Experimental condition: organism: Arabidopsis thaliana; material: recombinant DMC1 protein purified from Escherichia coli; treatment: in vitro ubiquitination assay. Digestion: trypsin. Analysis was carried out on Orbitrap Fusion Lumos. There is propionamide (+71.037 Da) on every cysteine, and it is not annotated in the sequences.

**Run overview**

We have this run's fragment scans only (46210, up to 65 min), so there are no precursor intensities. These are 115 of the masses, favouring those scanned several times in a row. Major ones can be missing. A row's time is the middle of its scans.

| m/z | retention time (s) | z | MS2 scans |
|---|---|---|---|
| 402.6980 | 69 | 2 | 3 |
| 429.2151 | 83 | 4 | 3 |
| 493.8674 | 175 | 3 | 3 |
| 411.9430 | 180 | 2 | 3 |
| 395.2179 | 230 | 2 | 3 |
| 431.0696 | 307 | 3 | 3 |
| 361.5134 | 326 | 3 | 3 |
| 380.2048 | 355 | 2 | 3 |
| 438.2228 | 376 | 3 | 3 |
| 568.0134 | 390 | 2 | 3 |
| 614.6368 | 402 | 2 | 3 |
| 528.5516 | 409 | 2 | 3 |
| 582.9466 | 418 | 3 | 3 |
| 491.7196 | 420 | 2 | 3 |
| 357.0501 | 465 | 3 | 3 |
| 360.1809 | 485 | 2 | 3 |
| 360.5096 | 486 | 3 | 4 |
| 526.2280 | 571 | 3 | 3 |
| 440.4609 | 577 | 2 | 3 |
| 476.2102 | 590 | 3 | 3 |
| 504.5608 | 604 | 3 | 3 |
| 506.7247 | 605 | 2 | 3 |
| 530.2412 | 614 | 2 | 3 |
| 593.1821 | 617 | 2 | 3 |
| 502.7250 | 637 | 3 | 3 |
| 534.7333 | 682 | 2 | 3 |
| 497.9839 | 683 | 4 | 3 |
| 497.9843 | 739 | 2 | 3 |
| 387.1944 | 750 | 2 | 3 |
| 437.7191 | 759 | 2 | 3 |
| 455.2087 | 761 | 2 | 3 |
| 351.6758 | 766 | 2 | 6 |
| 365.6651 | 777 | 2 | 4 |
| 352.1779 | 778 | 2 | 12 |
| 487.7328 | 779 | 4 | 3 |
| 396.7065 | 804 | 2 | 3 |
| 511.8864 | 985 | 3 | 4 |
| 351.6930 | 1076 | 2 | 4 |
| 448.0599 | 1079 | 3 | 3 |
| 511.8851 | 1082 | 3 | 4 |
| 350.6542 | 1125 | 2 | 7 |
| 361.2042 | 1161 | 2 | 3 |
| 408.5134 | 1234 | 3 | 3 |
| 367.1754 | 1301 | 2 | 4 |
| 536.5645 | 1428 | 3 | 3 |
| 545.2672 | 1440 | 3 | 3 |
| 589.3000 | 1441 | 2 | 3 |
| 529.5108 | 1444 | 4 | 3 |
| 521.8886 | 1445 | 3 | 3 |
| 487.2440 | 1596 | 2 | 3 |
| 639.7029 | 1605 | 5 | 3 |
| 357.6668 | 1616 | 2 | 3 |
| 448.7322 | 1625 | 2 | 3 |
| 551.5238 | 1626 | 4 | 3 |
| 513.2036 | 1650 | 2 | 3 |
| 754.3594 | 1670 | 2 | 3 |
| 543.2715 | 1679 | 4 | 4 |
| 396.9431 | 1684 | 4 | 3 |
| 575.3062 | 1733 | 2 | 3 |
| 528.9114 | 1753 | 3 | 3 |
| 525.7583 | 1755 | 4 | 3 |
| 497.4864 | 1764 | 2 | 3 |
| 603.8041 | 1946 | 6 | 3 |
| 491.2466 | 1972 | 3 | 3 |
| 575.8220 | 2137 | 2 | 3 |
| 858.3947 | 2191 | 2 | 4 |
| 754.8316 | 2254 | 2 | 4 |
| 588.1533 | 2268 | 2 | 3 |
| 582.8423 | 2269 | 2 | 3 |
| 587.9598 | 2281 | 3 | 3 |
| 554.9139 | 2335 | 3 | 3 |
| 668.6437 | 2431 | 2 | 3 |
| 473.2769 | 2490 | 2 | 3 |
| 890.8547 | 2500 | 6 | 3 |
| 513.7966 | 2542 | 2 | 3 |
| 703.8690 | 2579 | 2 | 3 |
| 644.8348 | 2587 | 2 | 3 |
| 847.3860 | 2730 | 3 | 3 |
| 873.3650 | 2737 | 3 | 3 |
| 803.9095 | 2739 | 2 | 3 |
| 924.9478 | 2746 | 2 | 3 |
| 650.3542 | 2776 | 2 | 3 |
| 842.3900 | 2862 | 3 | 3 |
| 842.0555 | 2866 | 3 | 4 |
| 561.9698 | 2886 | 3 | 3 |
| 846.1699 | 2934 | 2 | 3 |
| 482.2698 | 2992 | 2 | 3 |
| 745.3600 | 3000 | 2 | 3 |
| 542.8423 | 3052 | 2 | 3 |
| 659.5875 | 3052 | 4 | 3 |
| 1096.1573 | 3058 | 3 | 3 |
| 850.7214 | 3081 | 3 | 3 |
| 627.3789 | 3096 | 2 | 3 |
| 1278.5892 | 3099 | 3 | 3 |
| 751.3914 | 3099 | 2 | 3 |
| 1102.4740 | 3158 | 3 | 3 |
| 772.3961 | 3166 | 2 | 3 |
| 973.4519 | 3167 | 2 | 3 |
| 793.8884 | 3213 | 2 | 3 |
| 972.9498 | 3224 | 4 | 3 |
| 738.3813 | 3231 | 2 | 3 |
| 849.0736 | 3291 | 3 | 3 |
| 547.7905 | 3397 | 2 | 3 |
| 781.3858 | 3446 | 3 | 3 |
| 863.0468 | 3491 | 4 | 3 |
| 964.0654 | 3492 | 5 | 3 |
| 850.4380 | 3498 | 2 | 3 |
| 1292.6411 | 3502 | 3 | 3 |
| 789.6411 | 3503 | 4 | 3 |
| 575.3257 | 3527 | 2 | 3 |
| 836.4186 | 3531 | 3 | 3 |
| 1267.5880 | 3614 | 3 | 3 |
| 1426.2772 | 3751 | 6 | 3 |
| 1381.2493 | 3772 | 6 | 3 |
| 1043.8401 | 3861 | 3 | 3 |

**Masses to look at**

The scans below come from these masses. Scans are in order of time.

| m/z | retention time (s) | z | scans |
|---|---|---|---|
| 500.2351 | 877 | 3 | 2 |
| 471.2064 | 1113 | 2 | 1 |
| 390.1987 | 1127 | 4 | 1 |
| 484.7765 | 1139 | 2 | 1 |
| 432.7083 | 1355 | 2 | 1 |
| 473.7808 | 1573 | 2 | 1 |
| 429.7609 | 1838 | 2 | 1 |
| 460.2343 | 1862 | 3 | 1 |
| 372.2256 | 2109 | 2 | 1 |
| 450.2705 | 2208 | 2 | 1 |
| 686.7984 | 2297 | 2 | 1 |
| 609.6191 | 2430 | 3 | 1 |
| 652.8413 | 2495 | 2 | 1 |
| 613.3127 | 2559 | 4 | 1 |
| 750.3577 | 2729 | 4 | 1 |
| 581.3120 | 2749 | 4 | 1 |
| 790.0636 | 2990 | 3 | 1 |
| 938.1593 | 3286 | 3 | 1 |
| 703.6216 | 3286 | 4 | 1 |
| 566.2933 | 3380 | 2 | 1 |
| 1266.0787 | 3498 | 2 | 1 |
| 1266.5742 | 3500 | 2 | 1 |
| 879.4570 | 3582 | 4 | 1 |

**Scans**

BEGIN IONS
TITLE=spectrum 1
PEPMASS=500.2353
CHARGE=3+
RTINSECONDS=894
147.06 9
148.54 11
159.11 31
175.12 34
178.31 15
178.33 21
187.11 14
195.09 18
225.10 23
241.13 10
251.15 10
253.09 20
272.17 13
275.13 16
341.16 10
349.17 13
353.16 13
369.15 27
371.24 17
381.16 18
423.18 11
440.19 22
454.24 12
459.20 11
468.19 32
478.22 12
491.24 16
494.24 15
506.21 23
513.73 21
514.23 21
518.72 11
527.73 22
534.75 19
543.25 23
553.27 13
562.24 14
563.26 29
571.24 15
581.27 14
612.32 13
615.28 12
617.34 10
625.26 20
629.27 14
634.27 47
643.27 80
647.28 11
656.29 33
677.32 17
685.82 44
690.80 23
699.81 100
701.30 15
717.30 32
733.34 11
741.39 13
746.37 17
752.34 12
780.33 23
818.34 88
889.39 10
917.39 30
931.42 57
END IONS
Top candidate: VSGEGHITCGHCR selected as M+1
Probability: 0.90
Peaks accounted for: y1 = 175.12 | y2 = 349.17 | y4 = 543.25 | y5 = 717.30 | y6 = 818.34 | y7 = 931.42 | y8^2 = 534.75 | y9^2 = 563.26 | y11^2 = 656.29 | y12^2 = 699.81 | b2 = 187.11 | b9^2 = 478.22 | y11-H2O^2 = 647.28 | y12-H2O^2 = 690.80 | b6-H2O^2 = 275.13 | a2 = 159.11 | GEGH internal = 381.16

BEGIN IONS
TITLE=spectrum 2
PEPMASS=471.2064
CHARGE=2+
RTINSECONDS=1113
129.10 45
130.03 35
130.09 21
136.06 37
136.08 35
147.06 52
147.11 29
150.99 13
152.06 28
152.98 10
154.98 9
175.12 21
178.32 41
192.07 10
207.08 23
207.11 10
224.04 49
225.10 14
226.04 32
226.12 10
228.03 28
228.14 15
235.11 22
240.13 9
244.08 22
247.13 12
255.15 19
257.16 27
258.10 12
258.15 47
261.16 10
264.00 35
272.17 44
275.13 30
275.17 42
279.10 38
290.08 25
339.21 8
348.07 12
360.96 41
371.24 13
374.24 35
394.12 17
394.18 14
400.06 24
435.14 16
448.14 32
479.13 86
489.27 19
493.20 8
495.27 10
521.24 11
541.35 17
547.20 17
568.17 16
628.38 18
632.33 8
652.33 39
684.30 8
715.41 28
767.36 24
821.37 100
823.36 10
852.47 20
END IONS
Top candidate: CDYDVQK
Probability: 0.99
Peaks accounted for: y1 = 147.11 | y2 = 275.17 | y3 = 374.24 | y4 = 489.27 | y5 = 652.33 | y6 = 767.36 | b2 = 290.08 | b4 = 568.17 | y1-H2O = 129.10 | y1-NH3 = 130.09 | y2-H2O = 257.16 | y2-NH3 = 258.15 | b3-H2O = 435.14 | a1 = 147.06 | DYD internal = 394.12 | DYDV internal = 493.20 | Y immonium = 136.08

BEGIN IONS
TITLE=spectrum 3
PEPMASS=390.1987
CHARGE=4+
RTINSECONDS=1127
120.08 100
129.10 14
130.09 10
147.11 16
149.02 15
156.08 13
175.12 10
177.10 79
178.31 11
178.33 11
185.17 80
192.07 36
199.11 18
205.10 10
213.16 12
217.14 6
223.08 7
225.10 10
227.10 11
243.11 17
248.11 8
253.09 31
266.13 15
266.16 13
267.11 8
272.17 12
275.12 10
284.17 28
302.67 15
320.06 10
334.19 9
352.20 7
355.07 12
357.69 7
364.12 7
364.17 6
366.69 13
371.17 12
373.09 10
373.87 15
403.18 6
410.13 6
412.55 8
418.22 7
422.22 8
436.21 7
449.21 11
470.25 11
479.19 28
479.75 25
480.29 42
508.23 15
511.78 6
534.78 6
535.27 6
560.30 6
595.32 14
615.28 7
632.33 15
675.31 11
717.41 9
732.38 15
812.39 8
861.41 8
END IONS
Top candidate: GFTPSRPGHLHGAHS
Probability: 0.90
Peaks accounted for: y2 = 243.11 | y4 = 371.17 | y5 = 508.23 | y10^2 = 534.78 | y12^3 = 418.22 | b2 = 205.10 | y2-H2O = 225.10 | a2 = 177.10 | HGA internal = 266.13 | HGAH internal = 403.18 | PSRPGH internal = 632.33 | F immonium = 120.08

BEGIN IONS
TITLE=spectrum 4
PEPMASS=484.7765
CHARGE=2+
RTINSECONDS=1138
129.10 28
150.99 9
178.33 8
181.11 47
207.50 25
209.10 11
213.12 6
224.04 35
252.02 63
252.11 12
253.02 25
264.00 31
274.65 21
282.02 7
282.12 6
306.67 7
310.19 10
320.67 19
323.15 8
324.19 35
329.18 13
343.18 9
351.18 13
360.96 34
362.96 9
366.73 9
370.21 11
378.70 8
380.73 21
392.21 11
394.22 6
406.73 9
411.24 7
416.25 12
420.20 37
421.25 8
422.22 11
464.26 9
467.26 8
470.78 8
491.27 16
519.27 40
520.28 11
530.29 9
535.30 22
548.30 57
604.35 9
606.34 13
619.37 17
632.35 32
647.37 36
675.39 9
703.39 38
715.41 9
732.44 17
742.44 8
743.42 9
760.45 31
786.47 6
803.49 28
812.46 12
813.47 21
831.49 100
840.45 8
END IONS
Top candidate: KPHGQVFR
Probability: 0.90
Peaks accounted for: y5 = 606.34 | y7 = 840.45 | b5 = 548.30 | b5^2 = 274.65 | b6 = 647.37 | b6^2 = 324.19 | b5-H2O = 530.29

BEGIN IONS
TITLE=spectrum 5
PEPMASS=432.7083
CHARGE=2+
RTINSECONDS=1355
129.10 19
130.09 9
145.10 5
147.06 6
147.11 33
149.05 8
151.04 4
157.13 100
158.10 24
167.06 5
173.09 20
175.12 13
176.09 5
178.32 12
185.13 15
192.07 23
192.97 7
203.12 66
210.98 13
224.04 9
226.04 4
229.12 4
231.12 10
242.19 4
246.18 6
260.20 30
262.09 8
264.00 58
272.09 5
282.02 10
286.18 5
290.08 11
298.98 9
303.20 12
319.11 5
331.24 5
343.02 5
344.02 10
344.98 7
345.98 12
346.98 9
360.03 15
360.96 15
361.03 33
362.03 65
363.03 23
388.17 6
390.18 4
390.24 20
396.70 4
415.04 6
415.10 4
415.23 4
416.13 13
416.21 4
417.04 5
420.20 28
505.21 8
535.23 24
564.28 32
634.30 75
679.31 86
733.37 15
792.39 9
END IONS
Top candidate: MVVDCAR
Probability: 0.98
Peaks accounted for: y1 = 175.12 | y3 = 420.20 | y4 = 535.23 | y5 = 634.30 | y6 = 733.37 | b2 = 231.12 | a2 = 203.12

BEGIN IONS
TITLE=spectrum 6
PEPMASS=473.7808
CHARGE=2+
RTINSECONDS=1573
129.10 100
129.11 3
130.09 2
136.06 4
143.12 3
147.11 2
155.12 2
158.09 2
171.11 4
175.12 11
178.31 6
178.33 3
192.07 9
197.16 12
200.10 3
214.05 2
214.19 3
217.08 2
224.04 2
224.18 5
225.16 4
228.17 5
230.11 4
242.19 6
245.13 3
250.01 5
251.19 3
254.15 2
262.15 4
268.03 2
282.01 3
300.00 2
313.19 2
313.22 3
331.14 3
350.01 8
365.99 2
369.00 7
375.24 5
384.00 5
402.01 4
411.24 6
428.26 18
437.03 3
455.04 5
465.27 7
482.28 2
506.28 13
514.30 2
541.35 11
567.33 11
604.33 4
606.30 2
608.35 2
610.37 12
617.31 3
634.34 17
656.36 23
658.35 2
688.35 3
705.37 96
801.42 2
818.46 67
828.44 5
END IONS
Top candidate: KLAQMLSR
Probability: 0.99
Peaks accounted for: y1 = 175.12 | y2 = 262.15 | y3 = 375.24 | y4 = 506.28 | y5 = 634.34 | y6 = 705.37 | y7 = 818.46 | b2 = 242.19 | b3 = 313.22 | y1-NH3 = 158.09 | y2-NH3 = 245.13 | y5-NH3 = 617.31 | y6-NH3 = 688.35 | y7-NH3 = 801.42 | b2-H2O = 224.18 | b2-NH3 = 225.16 | a2 = 214.19 | precursor-NH3^2 = 465.27 | AQ internal = 200.10 | LAQ internal = 313.19 | AQM internal = 331.14 | R immonium = 129.11

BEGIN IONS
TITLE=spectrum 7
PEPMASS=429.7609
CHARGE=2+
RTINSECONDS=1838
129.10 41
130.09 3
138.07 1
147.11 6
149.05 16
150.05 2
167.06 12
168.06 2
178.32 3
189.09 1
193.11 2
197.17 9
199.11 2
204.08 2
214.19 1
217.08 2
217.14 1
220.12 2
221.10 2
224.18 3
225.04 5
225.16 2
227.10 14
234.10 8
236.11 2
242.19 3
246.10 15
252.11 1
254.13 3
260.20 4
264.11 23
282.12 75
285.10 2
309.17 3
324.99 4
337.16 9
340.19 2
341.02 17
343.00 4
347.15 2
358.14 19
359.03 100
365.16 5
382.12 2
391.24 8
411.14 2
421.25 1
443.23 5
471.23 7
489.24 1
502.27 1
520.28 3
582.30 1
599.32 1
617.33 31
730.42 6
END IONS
Top candidate: KLPEMLK
Probability: 0.99
Peaks accounted for: y1 = 147.11 | y2 = 260.20 | y3 = 391.24 | y4 = 520.28 | y5 = 617.33 | y5^2 = 309.17 | y6 = 730.42 | b2 = 242.19 | b5 = 599.32 | y1-H2O = 129.10 | y1-NH3 = 130.09 | y4-H2O = 502.27 | b2-H2O = 224.18 | b2-NH3 = 225.16 | b5-NH3 = 582.30 | a2 = 214.19 | precursor-NH3^2 = 421.25

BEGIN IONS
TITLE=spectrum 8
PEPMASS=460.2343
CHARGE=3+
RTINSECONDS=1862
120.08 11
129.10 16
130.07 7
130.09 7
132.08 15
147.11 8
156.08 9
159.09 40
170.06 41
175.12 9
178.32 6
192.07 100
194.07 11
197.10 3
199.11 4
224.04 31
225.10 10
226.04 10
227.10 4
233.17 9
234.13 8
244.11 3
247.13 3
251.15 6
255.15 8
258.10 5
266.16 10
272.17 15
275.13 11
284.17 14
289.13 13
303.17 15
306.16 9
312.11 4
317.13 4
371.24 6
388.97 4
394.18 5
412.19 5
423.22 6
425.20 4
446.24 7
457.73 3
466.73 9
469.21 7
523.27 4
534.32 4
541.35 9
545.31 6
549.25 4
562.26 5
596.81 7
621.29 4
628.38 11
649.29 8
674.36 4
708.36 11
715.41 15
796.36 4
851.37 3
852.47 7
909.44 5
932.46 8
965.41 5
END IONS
Top candidate: WFLSHCHIHK
Probability: 0.99
Peaks accounted for: y1 = 147.11 | y2 = 284.17 | y4 = 534.32 | y5 = 708.36 | y6^2 = 423.22 | y7 = 932.46 | y7^2 = 466.73 | y8^2 = 523.27 | y9^2 = 596.81 | y1-H2O = 129.10 | y1-NH3 = 130.09 | y2-H2O = 266.16 | y7-H2O^2 = 457.73 | a2 = 306.16 | CHI internal = 425.20 | HCHI internal = 562.26 | F immonium = 120.08 | W immonium = 159.09

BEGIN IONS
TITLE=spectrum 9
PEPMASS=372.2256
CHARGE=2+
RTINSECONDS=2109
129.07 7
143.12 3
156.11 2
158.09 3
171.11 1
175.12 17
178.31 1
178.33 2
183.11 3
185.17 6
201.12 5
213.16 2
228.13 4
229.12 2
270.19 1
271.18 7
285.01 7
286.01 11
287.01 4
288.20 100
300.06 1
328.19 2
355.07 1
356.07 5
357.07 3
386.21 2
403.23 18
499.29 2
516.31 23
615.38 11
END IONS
Top candidate: GAVLDIR
Probability: 0.99
Peaks accounted for: y1 = 175.12 | y2 = 288.20 | y3 = 403.23 | y4 = 516.31 | y5 = 615.38 | b2 = 129.07 | b3 = 228.13 | y1-NH3 = 158.09 | y2-H2O = 270.19 | y2-NH3 = 271.18 | y3-NH3 = 386.21 | y4-NH3 = 499.29 | AV-CO internal = 143.12 | AV internal = 171.11 | VL-CO internal = 185.17 | LD-CO internal = 201.12 | VL internal = 213.16 | LD internal = 229.12 | VLD internal = 328.19

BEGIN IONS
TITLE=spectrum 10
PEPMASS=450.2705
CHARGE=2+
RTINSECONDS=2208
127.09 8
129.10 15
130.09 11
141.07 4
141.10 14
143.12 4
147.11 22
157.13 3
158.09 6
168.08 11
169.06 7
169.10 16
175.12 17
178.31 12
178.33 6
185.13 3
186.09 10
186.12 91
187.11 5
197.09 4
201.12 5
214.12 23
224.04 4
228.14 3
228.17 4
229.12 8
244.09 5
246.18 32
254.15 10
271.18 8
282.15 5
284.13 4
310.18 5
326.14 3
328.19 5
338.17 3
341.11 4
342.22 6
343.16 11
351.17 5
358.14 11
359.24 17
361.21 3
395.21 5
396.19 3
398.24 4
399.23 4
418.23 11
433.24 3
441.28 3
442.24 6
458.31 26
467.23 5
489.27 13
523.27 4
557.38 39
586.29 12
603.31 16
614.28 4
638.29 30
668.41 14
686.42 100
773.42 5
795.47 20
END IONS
Top candidate: NVEVVAIR
Probability: 0.99
Peaks accounted for: y1 = 175.12 | y3 = 359.24 | y4 = 458.31 | y5 = 557.38 | y6 = 686.42 | b2 = 214.12 | b3 = 343.16 | b4 = 442.24 | y1-NH3 = 158.09 | y2-NH3 = 271.18 | y3-NH3 = 342.22 | y4-NH3 = 441.28 | y6-H2O = 668.41 | b2-NH3 = 197.09 | b3-NH3 = 326.14 | a2 = 186.12 | AI-CO internal = 157.13 | AI internal = 185.13 | VE-CO internal = 201.12 | VE internal = 229.12 | VEV-H2O internal = 310.18 | VEV internal = 328.19 | EVVA internal = 399.23

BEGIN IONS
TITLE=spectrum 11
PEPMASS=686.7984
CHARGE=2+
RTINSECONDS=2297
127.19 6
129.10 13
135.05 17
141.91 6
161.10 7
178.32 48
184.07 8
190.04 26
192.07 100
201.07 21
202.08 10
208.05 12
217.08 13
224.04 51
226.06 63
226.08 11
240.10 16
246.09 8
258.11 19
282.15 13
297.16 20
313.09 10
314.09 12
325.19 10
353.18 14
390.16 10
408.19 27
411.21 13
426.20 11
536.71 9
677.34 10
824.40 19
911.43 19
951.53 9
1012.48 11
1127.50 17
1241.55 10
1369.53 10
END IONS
Top candidate: MNDTSFENCIK
Probability: 0.90
Peaks accounted for: y5 = 677.34 | y6 = 824.40 | y7 = 911.43 | y8 = 1012.48 | y9 = 1127.50 | y10 = 1241.55 | b2 = 246.09 | y1-H2O = 129.10

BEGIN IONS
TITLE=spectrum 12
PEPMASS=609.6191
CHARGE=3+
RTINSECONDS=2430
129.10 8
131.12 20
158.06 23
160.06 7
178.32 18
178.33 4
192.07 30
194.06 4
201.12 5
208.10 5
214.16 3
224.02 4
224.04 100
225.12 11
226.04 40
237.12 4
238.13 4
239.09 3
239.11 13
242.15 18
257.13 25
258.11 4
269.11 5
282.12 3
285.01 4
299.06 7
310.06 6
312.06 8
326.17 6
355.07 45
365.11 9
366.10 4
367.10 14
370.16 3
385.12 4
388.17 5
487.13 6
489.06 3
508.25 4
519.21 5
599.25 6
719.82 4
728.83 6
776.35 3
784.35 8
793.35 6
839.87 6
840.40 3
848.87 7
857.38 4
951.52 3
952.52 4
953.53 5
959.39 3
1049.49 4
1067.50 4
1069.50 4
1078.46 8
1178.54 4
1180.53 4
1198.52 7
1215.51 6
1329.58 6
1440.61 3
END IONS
Top candidate: LQEAGIHTCNGLMMHT
Probability: 0.99
Peaks accounted for: y2 = 257.13 | y3 = 388.17 | y4 = 519.21 | y9 = 1078.46 | y10 = 1215.51 | y13^2 = 728.83 | y14^2 = 793.35 | y15^2 = 857.38 | b2 = 242.15 | y2-H2O = 239.11 | y3-H2O = 370.16 | y8-H2O = 959.39 | y10-H2O^2 = 599.25 | y13-H2O^2 = 719.82 | y14-H2O^2 = 784.35 | y15-NH3^2 = 848.87 | b2-NH3 = 225.12 | b11-NH3 = 1178.54 | a2 = 214.16

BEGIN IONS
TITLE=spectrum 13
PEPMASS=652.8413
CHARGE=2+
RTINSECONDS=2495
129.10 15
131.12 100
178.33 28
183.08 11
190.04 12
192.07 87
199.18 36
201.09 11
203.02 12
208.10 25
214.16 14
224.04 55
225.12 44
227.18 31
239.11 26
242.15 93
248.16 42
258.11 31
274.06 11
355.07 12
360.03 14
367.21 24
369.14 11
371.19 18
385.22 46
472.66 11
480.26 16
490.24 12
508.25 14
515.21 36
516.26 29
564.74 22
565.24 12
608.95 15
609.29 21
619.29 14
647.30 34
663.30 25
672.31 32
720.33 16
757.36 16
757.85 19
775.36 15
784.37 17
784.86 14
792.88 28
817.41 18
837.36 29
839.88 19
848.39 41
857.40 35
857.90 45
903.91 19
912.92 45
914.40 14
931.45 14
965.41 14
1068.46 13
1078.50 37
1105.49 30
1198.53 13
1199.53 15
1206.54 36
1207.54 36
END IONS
Top candidate: ILLQCDNLCK
Probability: 0.90
Peaks accounted for: y5 = 663.30 | y6 = 837.36 | y7 = 965.41 | y8 = 1078.50 | b2 = 227.18 | y1-H2O = 129.10 | a2 = 199.18
Probably mixed in: LQEAGIHTCNGLMMHTK, 3+, precursor 652.32. Ions: b2 = 242.15 | y2 = 248.16 | b3 = 371.19 | y3 = 385.22 | y4 = 516.26 | y5 = 647.30 | y7 = 817.41 | y8 = 931.45 | y9 = 1105.49 | y10 = 1206.54

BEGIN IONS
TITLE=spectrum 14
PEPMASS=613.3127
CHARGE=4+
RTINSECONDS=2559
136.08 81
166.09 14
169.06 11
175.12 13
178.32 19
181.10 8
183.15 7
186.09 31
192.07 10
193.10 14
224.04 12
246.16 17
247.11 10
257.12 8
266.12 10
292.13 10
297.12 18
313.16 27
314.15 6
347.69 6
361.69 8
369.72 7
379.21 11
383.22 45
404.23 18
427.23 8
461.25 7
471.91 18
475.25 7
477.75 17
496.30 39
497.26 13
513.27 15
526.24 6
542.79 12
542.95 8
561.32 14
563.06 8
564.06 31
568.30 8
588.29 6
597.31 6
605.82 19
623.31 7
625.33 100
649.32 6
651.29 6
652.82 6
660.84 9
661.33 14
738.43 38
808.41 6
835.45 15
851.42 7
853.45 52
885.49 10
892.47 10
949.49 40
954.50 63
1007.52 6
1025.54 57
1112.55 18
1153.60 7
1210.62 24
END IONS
Top candidate: VM[Oxidation]IHQPLGGYQGQATDIEIHAR
Probability: 0.99
Peaks accounted for: y1 = 175.12 | y2 = 246.16 | y3 = 383.22 | y4 = 496.30 | y6 = 738.43 | y6^2 = 369.72 | y7 = 853.45 | y7^2 = 427.23 | y8 = 954.50 | y8^2 = 477.75 | y9 = 1025.54 | y9^2 = 513.27 | y10 = 1153.60 | y11 = 1210.62 | y11^2 = 605.82 | b2 = 247.11 | b4 = 497.26 | b5^2 = 313.16 | b6^2 = 361.69 | b7 = 835.45 | b8 = 892.47 | b9 = 949.49 | b9^2 = 475.25 | b10 = 1112.55 | b12^2 = 649.32 | y10-H2O^2 = 568.30 | y12-H2O^2 = 660.84 | y12-NH3^2 = 661.33 | b5-CH4SO = 561.32 | b9-CH4SO = 885.49 | precursor-CH4SO^4 = 597.31 | QG internal = 186.09 | GQA internal = 257.12 | HQ internal = 266.12 | YQ internal = 292.13 | QGQ internal = 314.15 | IHQ internal = 379.21 | M[Oxidation]IHQ internal = 526.24 | Y immonium = 136.08

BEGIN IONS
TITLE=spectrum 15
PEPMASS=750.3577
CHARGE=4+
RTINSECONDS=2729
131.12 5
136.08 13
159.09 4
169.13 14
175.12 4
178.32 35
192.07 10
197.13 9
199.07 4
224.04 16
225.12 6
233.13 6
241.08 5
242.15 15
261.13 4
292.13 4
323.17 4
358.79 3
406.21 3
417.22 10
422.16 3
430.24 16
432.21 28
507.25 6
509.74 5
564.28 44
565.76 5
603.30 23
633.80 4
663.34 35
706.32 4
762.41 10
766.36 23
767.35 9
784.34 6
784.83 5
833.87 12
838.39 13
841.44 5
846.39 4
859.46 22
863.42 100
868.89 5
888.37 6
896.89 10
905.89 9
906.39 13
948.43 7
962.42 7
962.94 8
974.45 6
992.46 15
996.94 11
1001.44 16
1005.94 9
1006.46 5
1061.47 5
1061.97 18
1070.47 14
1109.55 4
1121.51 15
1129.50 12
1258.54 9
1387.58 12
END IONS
Top candidate: GEAHDQEFTIHCQVSGLSEPVVGTGSSR
Probability: 0.90
Peaks accounted for: y1 = 175.12 | y4 = 406.21 | y5 = 507.25 | y6 = 564.28 | y7 = 663.34 | y8 = 762.41 | y9 = 859.46 | y9^2 = 430.24 | b13^2 = 784.34 | b14^2 = 833.87 | b16^2 = 905.89 | b19^2 = 1070.47 | y7-H2O^2 = 323.17 | b16-H2O^2 = 896.89 | b18-H2O^2 = 996.94 | b19-H2O^2 = 1061.47 | b19-NH3^2 = 1061.97 | b16^2 iso1 = 906.39

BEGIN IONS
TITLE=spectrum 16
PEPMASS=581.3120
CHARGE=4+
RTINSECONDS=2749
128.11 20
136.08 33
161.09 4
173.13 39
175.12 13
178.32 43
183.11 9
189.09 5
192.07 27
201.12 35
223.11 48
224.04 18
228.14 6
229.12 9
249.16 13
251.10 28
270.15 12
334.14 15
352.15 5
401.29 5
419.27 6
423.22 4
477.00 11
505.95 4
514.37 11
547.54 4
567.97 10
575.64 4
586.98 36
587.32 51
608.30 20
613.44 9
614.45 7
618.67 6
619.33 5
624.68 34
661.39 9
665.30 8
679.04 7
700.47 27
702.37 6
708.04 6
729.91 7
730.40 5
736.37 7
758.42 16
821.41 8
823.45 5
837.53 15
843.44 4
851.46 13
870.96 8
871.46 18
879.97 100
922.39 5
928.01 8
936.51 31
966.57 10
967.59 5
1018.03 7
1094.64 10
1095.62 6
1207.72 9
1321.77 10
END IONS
Top candidate: VTSYIGGEGHNLQEHSVILIR
Probability: 0.99
Peaks accounted for: y1 = 175.12 | y3 = 401.29 | y4 = 514.37 | y5 = 613.44 | y6 = 700.47 | y7 = 837.53 | y7^2 = 419.27 | y8 = 966.57 | y9 = 1094.64 | y10 = 1207.72 | y11 = 1321.77 | y11^2 = 661.39 | y12^2 = 729.91 | y13^2 = 758.42 | y13^3 = 505.95 | y15^2 = 851.46 | y15^3 = 567.97 | y16^2 = 879.97 | y16^3 = 586.98 | y17^2 = 936.51 | y17^3 = 624.68 | y18^3 = 679.04 | y19^3 = 708.04 | b2 = 201.12 | b19^2 = 1018.03 | y16-H2O^2 = 870.96 | y16-NH3^2 = 871.46 | b2-H2O = 183.11 | b3-H2O = 270.15 | a2 = 173.13 | TS-CO internal = 161.09 | TS internal = 189.09 | SY-CO internal = 223.11 | NL internal = 228.14 | SY internal = 251.10 | TSY-H2O internal = 334.14 | TSY internal = 352.15 | Y immonium = 136.08 | y16^3 iso1 = 587.32

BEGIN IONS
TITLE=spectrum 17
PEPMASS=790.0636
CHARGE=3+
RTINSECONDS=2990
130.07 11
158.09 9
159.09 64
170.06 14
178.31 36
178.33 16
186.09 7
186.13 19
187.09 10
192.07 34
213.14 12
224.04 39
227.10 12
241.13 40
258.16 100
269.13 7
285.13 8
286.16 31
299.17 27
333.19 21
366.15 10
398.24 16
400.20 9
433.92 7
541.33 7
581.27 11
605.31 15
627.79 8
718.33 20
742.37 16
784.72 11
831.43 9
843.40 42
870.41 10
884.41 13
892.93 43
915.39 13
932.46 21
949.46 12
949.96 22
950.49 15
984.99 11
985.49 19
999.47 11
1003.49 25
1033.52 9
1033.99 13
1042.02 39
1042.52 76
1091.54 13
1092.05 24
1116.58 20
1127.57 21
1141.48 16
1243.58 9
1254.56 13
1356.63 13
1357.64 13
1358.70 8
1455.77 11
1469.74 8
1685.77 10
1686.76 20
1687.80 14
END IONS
Top candidate: WVNALVSELNDKEQHGSQWK
Probability: 0.99
Peaks accounted for: y2 = 333.19 | y5 = 605.31 | y6 = 742.37 | y8 = 999.47 | y9 = 1127.57 | y11 = 1356.63 | y12 = 1469.74 | y14 = 1685.77 | y14^2 = 843.40 | y15^2 = 892.93 | y16^2 = 949.46 | y17^2 = 984.99 | y18^2 = 1042.02 | y19^2 = 1091.54 | b2 = 286.16 | b3 = 400.20 | y15-NH3^2 = 884.41 | y18-NH3^2 = 1033.52 | a2 = 258.16 | NA-CO internal = 158.09 | NA internal = 186.09 | NAL internal = 299.17 | VNAL internal = 398.24 | W immonium = 159.09 | y16^2 iso1 = 949.96 | y17^2 iso1 = 985.49 | y18^2 iso1 = 1042.52 | y19^2 iso1 = 1092.05 | y11 iso1 = 1357.64 | y14 iso1 = 1686.76
Probably mixed in: HFESTPDTPEIIATIHGEGYR, 3+, precursor 790.72. Ions: b2 = 285.13 | y5 = 581.27 | y8 = 932.46 | y9 = 1003.49 | y10 = 1116.58 | b10 = 1141.48 | b11 = 1254.56 | y13 = 1455.77

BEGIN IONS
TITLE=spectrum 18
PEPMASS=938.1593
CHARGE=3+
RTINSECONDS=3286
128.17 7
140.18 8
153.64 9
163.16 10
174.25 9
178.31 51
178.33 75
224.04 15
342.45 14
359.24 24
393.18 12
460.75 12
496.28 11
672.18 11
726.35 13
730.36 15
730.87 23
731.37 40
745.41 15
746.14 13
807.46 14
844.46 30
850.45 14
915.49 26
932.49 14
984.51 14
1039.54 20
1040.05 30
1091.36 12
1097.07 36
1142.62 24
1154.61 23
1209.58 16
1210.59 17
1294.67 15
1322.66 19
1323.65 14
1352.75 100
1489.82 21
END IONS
Top candidate: YTGALLDHSGGHIHPLNLAIGEADAIR selected as M+1
Probability: 0.90
Peaks accounted for: y3 = 359.24 | y7 = 731.37 | y8 = 844.46 | y9 = 915.49 | y11 = 1142.62 | y13 = 1352.75 | y14 = 1489.82 | y14^2 = 745.41 | y21^2 = 1097.07 | b4 = 393.18 | b12 = 1209.58 | b13 = 1322.66 | b14^2 = 730.36 | b19^2 = 984.51 | b14^2 iso1 = 730.87

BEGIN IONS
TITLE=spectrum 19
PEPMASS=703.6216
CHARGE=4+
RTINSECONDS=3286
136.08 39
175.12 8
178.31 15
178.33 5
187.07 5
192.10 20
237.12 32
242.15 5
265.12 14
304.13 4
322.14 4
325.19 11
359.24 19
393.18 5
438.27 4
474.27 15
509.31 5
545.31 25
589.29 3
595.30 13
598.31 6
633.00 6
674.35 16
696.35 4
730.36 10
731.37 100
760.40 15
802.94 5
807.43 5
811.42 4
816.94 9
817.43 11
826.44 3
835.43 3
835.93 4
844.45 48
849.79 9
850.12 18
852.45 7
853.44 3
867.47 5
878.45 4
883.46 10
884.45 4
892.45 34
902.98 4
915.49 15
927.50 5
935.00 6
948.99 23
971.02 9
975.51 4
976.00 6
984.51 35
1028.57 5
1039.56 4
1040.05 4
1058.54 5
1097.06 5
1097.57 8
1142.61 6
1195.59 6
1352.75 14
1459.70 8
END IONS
Top candidate: YTGALLDHSGGHIHPLNLAIGEADAIR
Probability: 0.99
Peaks accounted for: y1 = 175.12 | y3 = 359.24 | y4 = 474.27 | y5 = 545.31 | y6 = 674.35 | y7 = 731.37 | y8 = 844.45 | y9 = 915.49 | y10 = 1028.57 | y11 = 1142.61 | y13 = 1352.75 | y18^2 = 927.50 | y19^2 = 971.02 | y20^2 = 1039.56 | y21^2 = 1097.06 | y25^3 = 849.79 | y26^3 = 883.46 | b2 = 265.12 | b3 = 322.14 | b4 = 393.18 | b14 = 1459.70 | b14^2 = 730.36 | b16^2 = 835.43 | b17^2 = 892.45 | b17^3 = 595.30 | b18^2 = 948.99 | b18^3 = 633.00 | b19^2 = 984.51 | y8-H2O = 826.44 | b3-H2O = 304.13 | b19-H2O^2 = 975.51 | b19-NH3^2 = 976.00 | a2 = 237.12 | GE internal = 187.07 | GAL internal = 242.15 | PLN internal = 325.19 | PLNL internal = 438.27 | PLNLA internal = 509.31 | Y immonium = 136.08 | b16^2 iso1 = 835.93 | y25^3 iso1 = 850.12 | y21^2 iso1 = 1097.57

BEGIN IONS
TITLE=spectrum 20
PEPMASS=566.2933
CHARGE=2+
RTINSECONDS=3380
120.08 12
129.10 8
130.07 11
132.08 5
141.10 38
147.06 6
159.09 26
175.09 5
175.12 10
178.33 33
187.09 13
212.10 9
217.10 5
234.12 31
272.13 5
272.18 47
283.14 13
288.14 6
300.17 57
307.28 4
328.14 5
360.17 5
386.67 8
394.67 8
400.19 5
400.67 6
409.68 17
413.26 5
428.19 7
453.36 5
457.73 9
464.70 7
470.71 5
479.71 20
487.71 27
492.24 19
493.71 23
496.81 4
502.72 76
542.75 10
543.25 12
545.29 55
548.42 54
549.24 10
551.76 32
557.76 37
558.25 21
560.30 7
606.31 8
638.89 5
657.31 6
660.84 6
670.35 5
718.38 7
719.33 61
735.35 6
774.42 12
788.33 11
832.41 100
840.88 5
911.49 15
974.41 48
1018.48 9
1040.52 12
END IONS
Top candidate: LWICPSWR
Probability: 0.95
Peaks accounted for: y1 = 175.12 | y4 = 545.29 | y5 = 719.33 | y5^2 = 360.17 | y6 = 832.41 | y7 = 1018.48 | b2 = 300.17 | b3 = 413.26 | a2 = 272.18 | W immonium = 159.09

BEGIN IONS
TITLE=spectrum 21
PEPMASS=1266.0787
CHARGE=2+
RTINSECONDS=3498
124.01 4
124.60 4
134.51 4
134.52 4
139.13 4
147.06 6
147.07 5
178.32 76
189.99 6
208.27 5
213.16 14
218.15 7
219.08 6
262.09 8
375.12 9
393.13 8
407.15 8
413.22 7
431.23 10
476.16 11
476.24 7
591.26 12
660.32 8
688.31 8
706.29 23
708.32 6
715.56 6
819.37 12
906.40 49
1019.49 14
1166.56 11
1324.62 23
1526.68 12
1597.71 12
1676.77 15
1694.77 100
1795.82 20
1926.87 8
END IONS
Top candidate: LVMSCMTPASDGTFISIDDEEAK
Probability: 0.99
Peaks accounted for: y2 = 218.15 | y4 = 476.24 | y5 = 591.26 | y6 = 706.29 | y7 = 819.37 | y8 = 906.40 | y9 = 1019.49 | y10 = 1166.56 | y12 = 1324.62 | y14 = 1526.68 | y15 = 1597.71 | y16 = 1694.77 | y17 = 1795.82 | y18 = 1926.87 | b2 = 213.16 | b4 = 431.23 | y16-H2O = 1676.77 | b4-H2O = 413.22 | MS internal = 219.08 | SC internal = 262.09 | MSC-H2O internal = 375.12 | MSC internal = 393.13

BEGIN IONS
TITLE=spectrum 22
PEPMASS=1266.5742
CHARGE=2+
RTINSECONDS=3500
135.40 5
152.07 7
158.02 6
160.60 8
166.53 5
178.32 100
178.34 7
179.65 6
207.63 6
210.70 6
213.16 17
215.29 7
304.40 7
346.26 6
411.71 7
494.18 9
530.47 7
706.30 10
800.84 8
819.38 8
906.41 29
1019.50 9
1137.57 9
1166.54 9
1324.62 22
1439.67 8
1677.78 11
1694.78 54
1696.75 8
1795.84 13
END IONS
Top candidate: LVMSCMTPASDGTFISIDDEEAK selected as M+1
Probability: 0.90
Peaks accounted for: y6 = 706.30 | y7 = 819.38 | y8 = 906.41 | y9 = 1019.50 | y10 = 1166.54 | y12 = 1324.62 | y13 = 1439.67 | y16 = 1694.78 | y17 = 1795.84 | b2 = 213.16 | y16-NH3 = 1677.78

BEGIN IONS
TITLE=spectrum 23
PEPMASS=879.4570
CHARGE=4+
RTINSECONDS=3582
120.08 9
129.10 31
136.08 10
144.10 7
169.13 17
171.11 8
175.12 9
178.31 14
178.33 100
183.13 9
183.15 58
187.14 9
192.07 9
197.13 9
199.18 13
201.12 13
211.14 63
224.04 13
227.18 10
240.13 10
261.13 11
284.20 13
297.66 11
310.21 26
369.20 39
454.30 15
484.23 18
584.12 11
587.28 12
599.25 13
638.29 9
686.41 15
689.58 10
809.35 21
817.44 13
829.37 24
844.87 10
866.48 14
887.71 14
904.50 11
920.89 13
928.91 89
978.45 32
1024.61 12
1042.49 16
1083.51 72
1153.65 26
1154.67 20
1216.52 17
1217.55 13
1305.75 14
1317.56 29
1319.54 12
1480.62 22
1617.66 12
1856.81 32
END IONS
Top candidate: LLGLGIDLTQEPVPIVPAAHYTCGGVMVDDHGR
Probability: 0.99
Peaks accounted for: y1 = 175.12 | y3 = 369.20 | y4 = 484.23 | y5 = 599.25 | y7 = 829.37 | y10 = 1042.49 | y11 = 1216.52 | y12 = 1317.56 | y13 = 1480.62 | y14 = 1617.66 | y14^2 = 809.35 | y15^2 = 844.87 | y17 = 1856.81 | y17^2 = 928.91 | y18^2 = 978.45 | y20^2 = 1083.51 | b2 = 227.18 | b3 = 284.20 | b5 = 454.30 | b10 = 1024.61 | b11 = 1153.65 | a2 = 199.18 | PV-CO internal = 169.13 | LG internal = 171.11 | PI-CO internal = 183.15 | PV internal = 197.13 | PI internal = 211.14 | PAA internal = 240.13 | VPI internal = 310.21 | Y immonium = 136.08

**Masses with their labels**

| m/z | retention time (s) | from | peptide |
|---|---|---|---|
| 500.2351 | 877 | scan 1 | VSGEGHITCGHCR selected as M+1 |
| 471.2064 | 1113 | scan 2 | CDYDVQK |
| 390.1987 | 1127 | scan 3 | GFTPSRPGHLHGAHS |
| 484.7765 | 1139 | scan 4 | KPHGQVFR |
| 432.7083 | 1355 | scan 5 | MVVDCAR |
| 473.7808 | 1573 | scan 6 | KLAQMLSR |
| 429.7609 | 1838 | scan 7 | KLPEMLK |
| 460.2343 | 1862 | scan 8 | WFLSHCHIHK |
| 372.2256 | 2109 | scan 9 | GAVLDIR |
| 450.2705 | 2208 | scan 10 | NVEVVAIR |
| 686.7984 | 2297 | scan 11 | MNDTSFENCIK |
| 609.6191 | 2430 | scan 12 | LQEAGIHTCNGLMMHT |
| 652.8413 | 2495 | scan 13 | ILLQCDNLCK |
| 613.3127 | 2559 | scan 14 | VM[Oxidation]IHQPLGGYQGQATDIEIHAR |
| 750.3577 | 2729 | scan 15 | GEAHDQEFTIHCQVSGLSEPVVGTGSSR |
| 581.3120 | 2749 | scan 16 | VTSYIGGEGHNLQEHSVILIR |
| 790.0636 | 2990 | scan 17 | WVNALVSELNDKEQHGSQWK |
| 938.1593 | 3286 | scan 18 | YTGALLDHSGGHIHPLNLAIGEADAIR selected as M+1 |
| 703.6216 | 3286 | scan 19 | YTGALLDHSGGHIHPLNLAIGEADAIR |
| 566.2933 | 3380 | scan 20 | LWICPSWR |
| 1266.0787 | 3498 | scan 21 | LVMSCMTPASDGTFISIDDEEAK |
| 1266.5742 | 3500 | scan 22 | LVMSCMTPASDGTFISIDDEEAK selected as M+1 |
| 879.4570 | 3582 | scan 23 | LLGLGIDLTQEPVPIVPAAHYTCGGVMVDDHGR |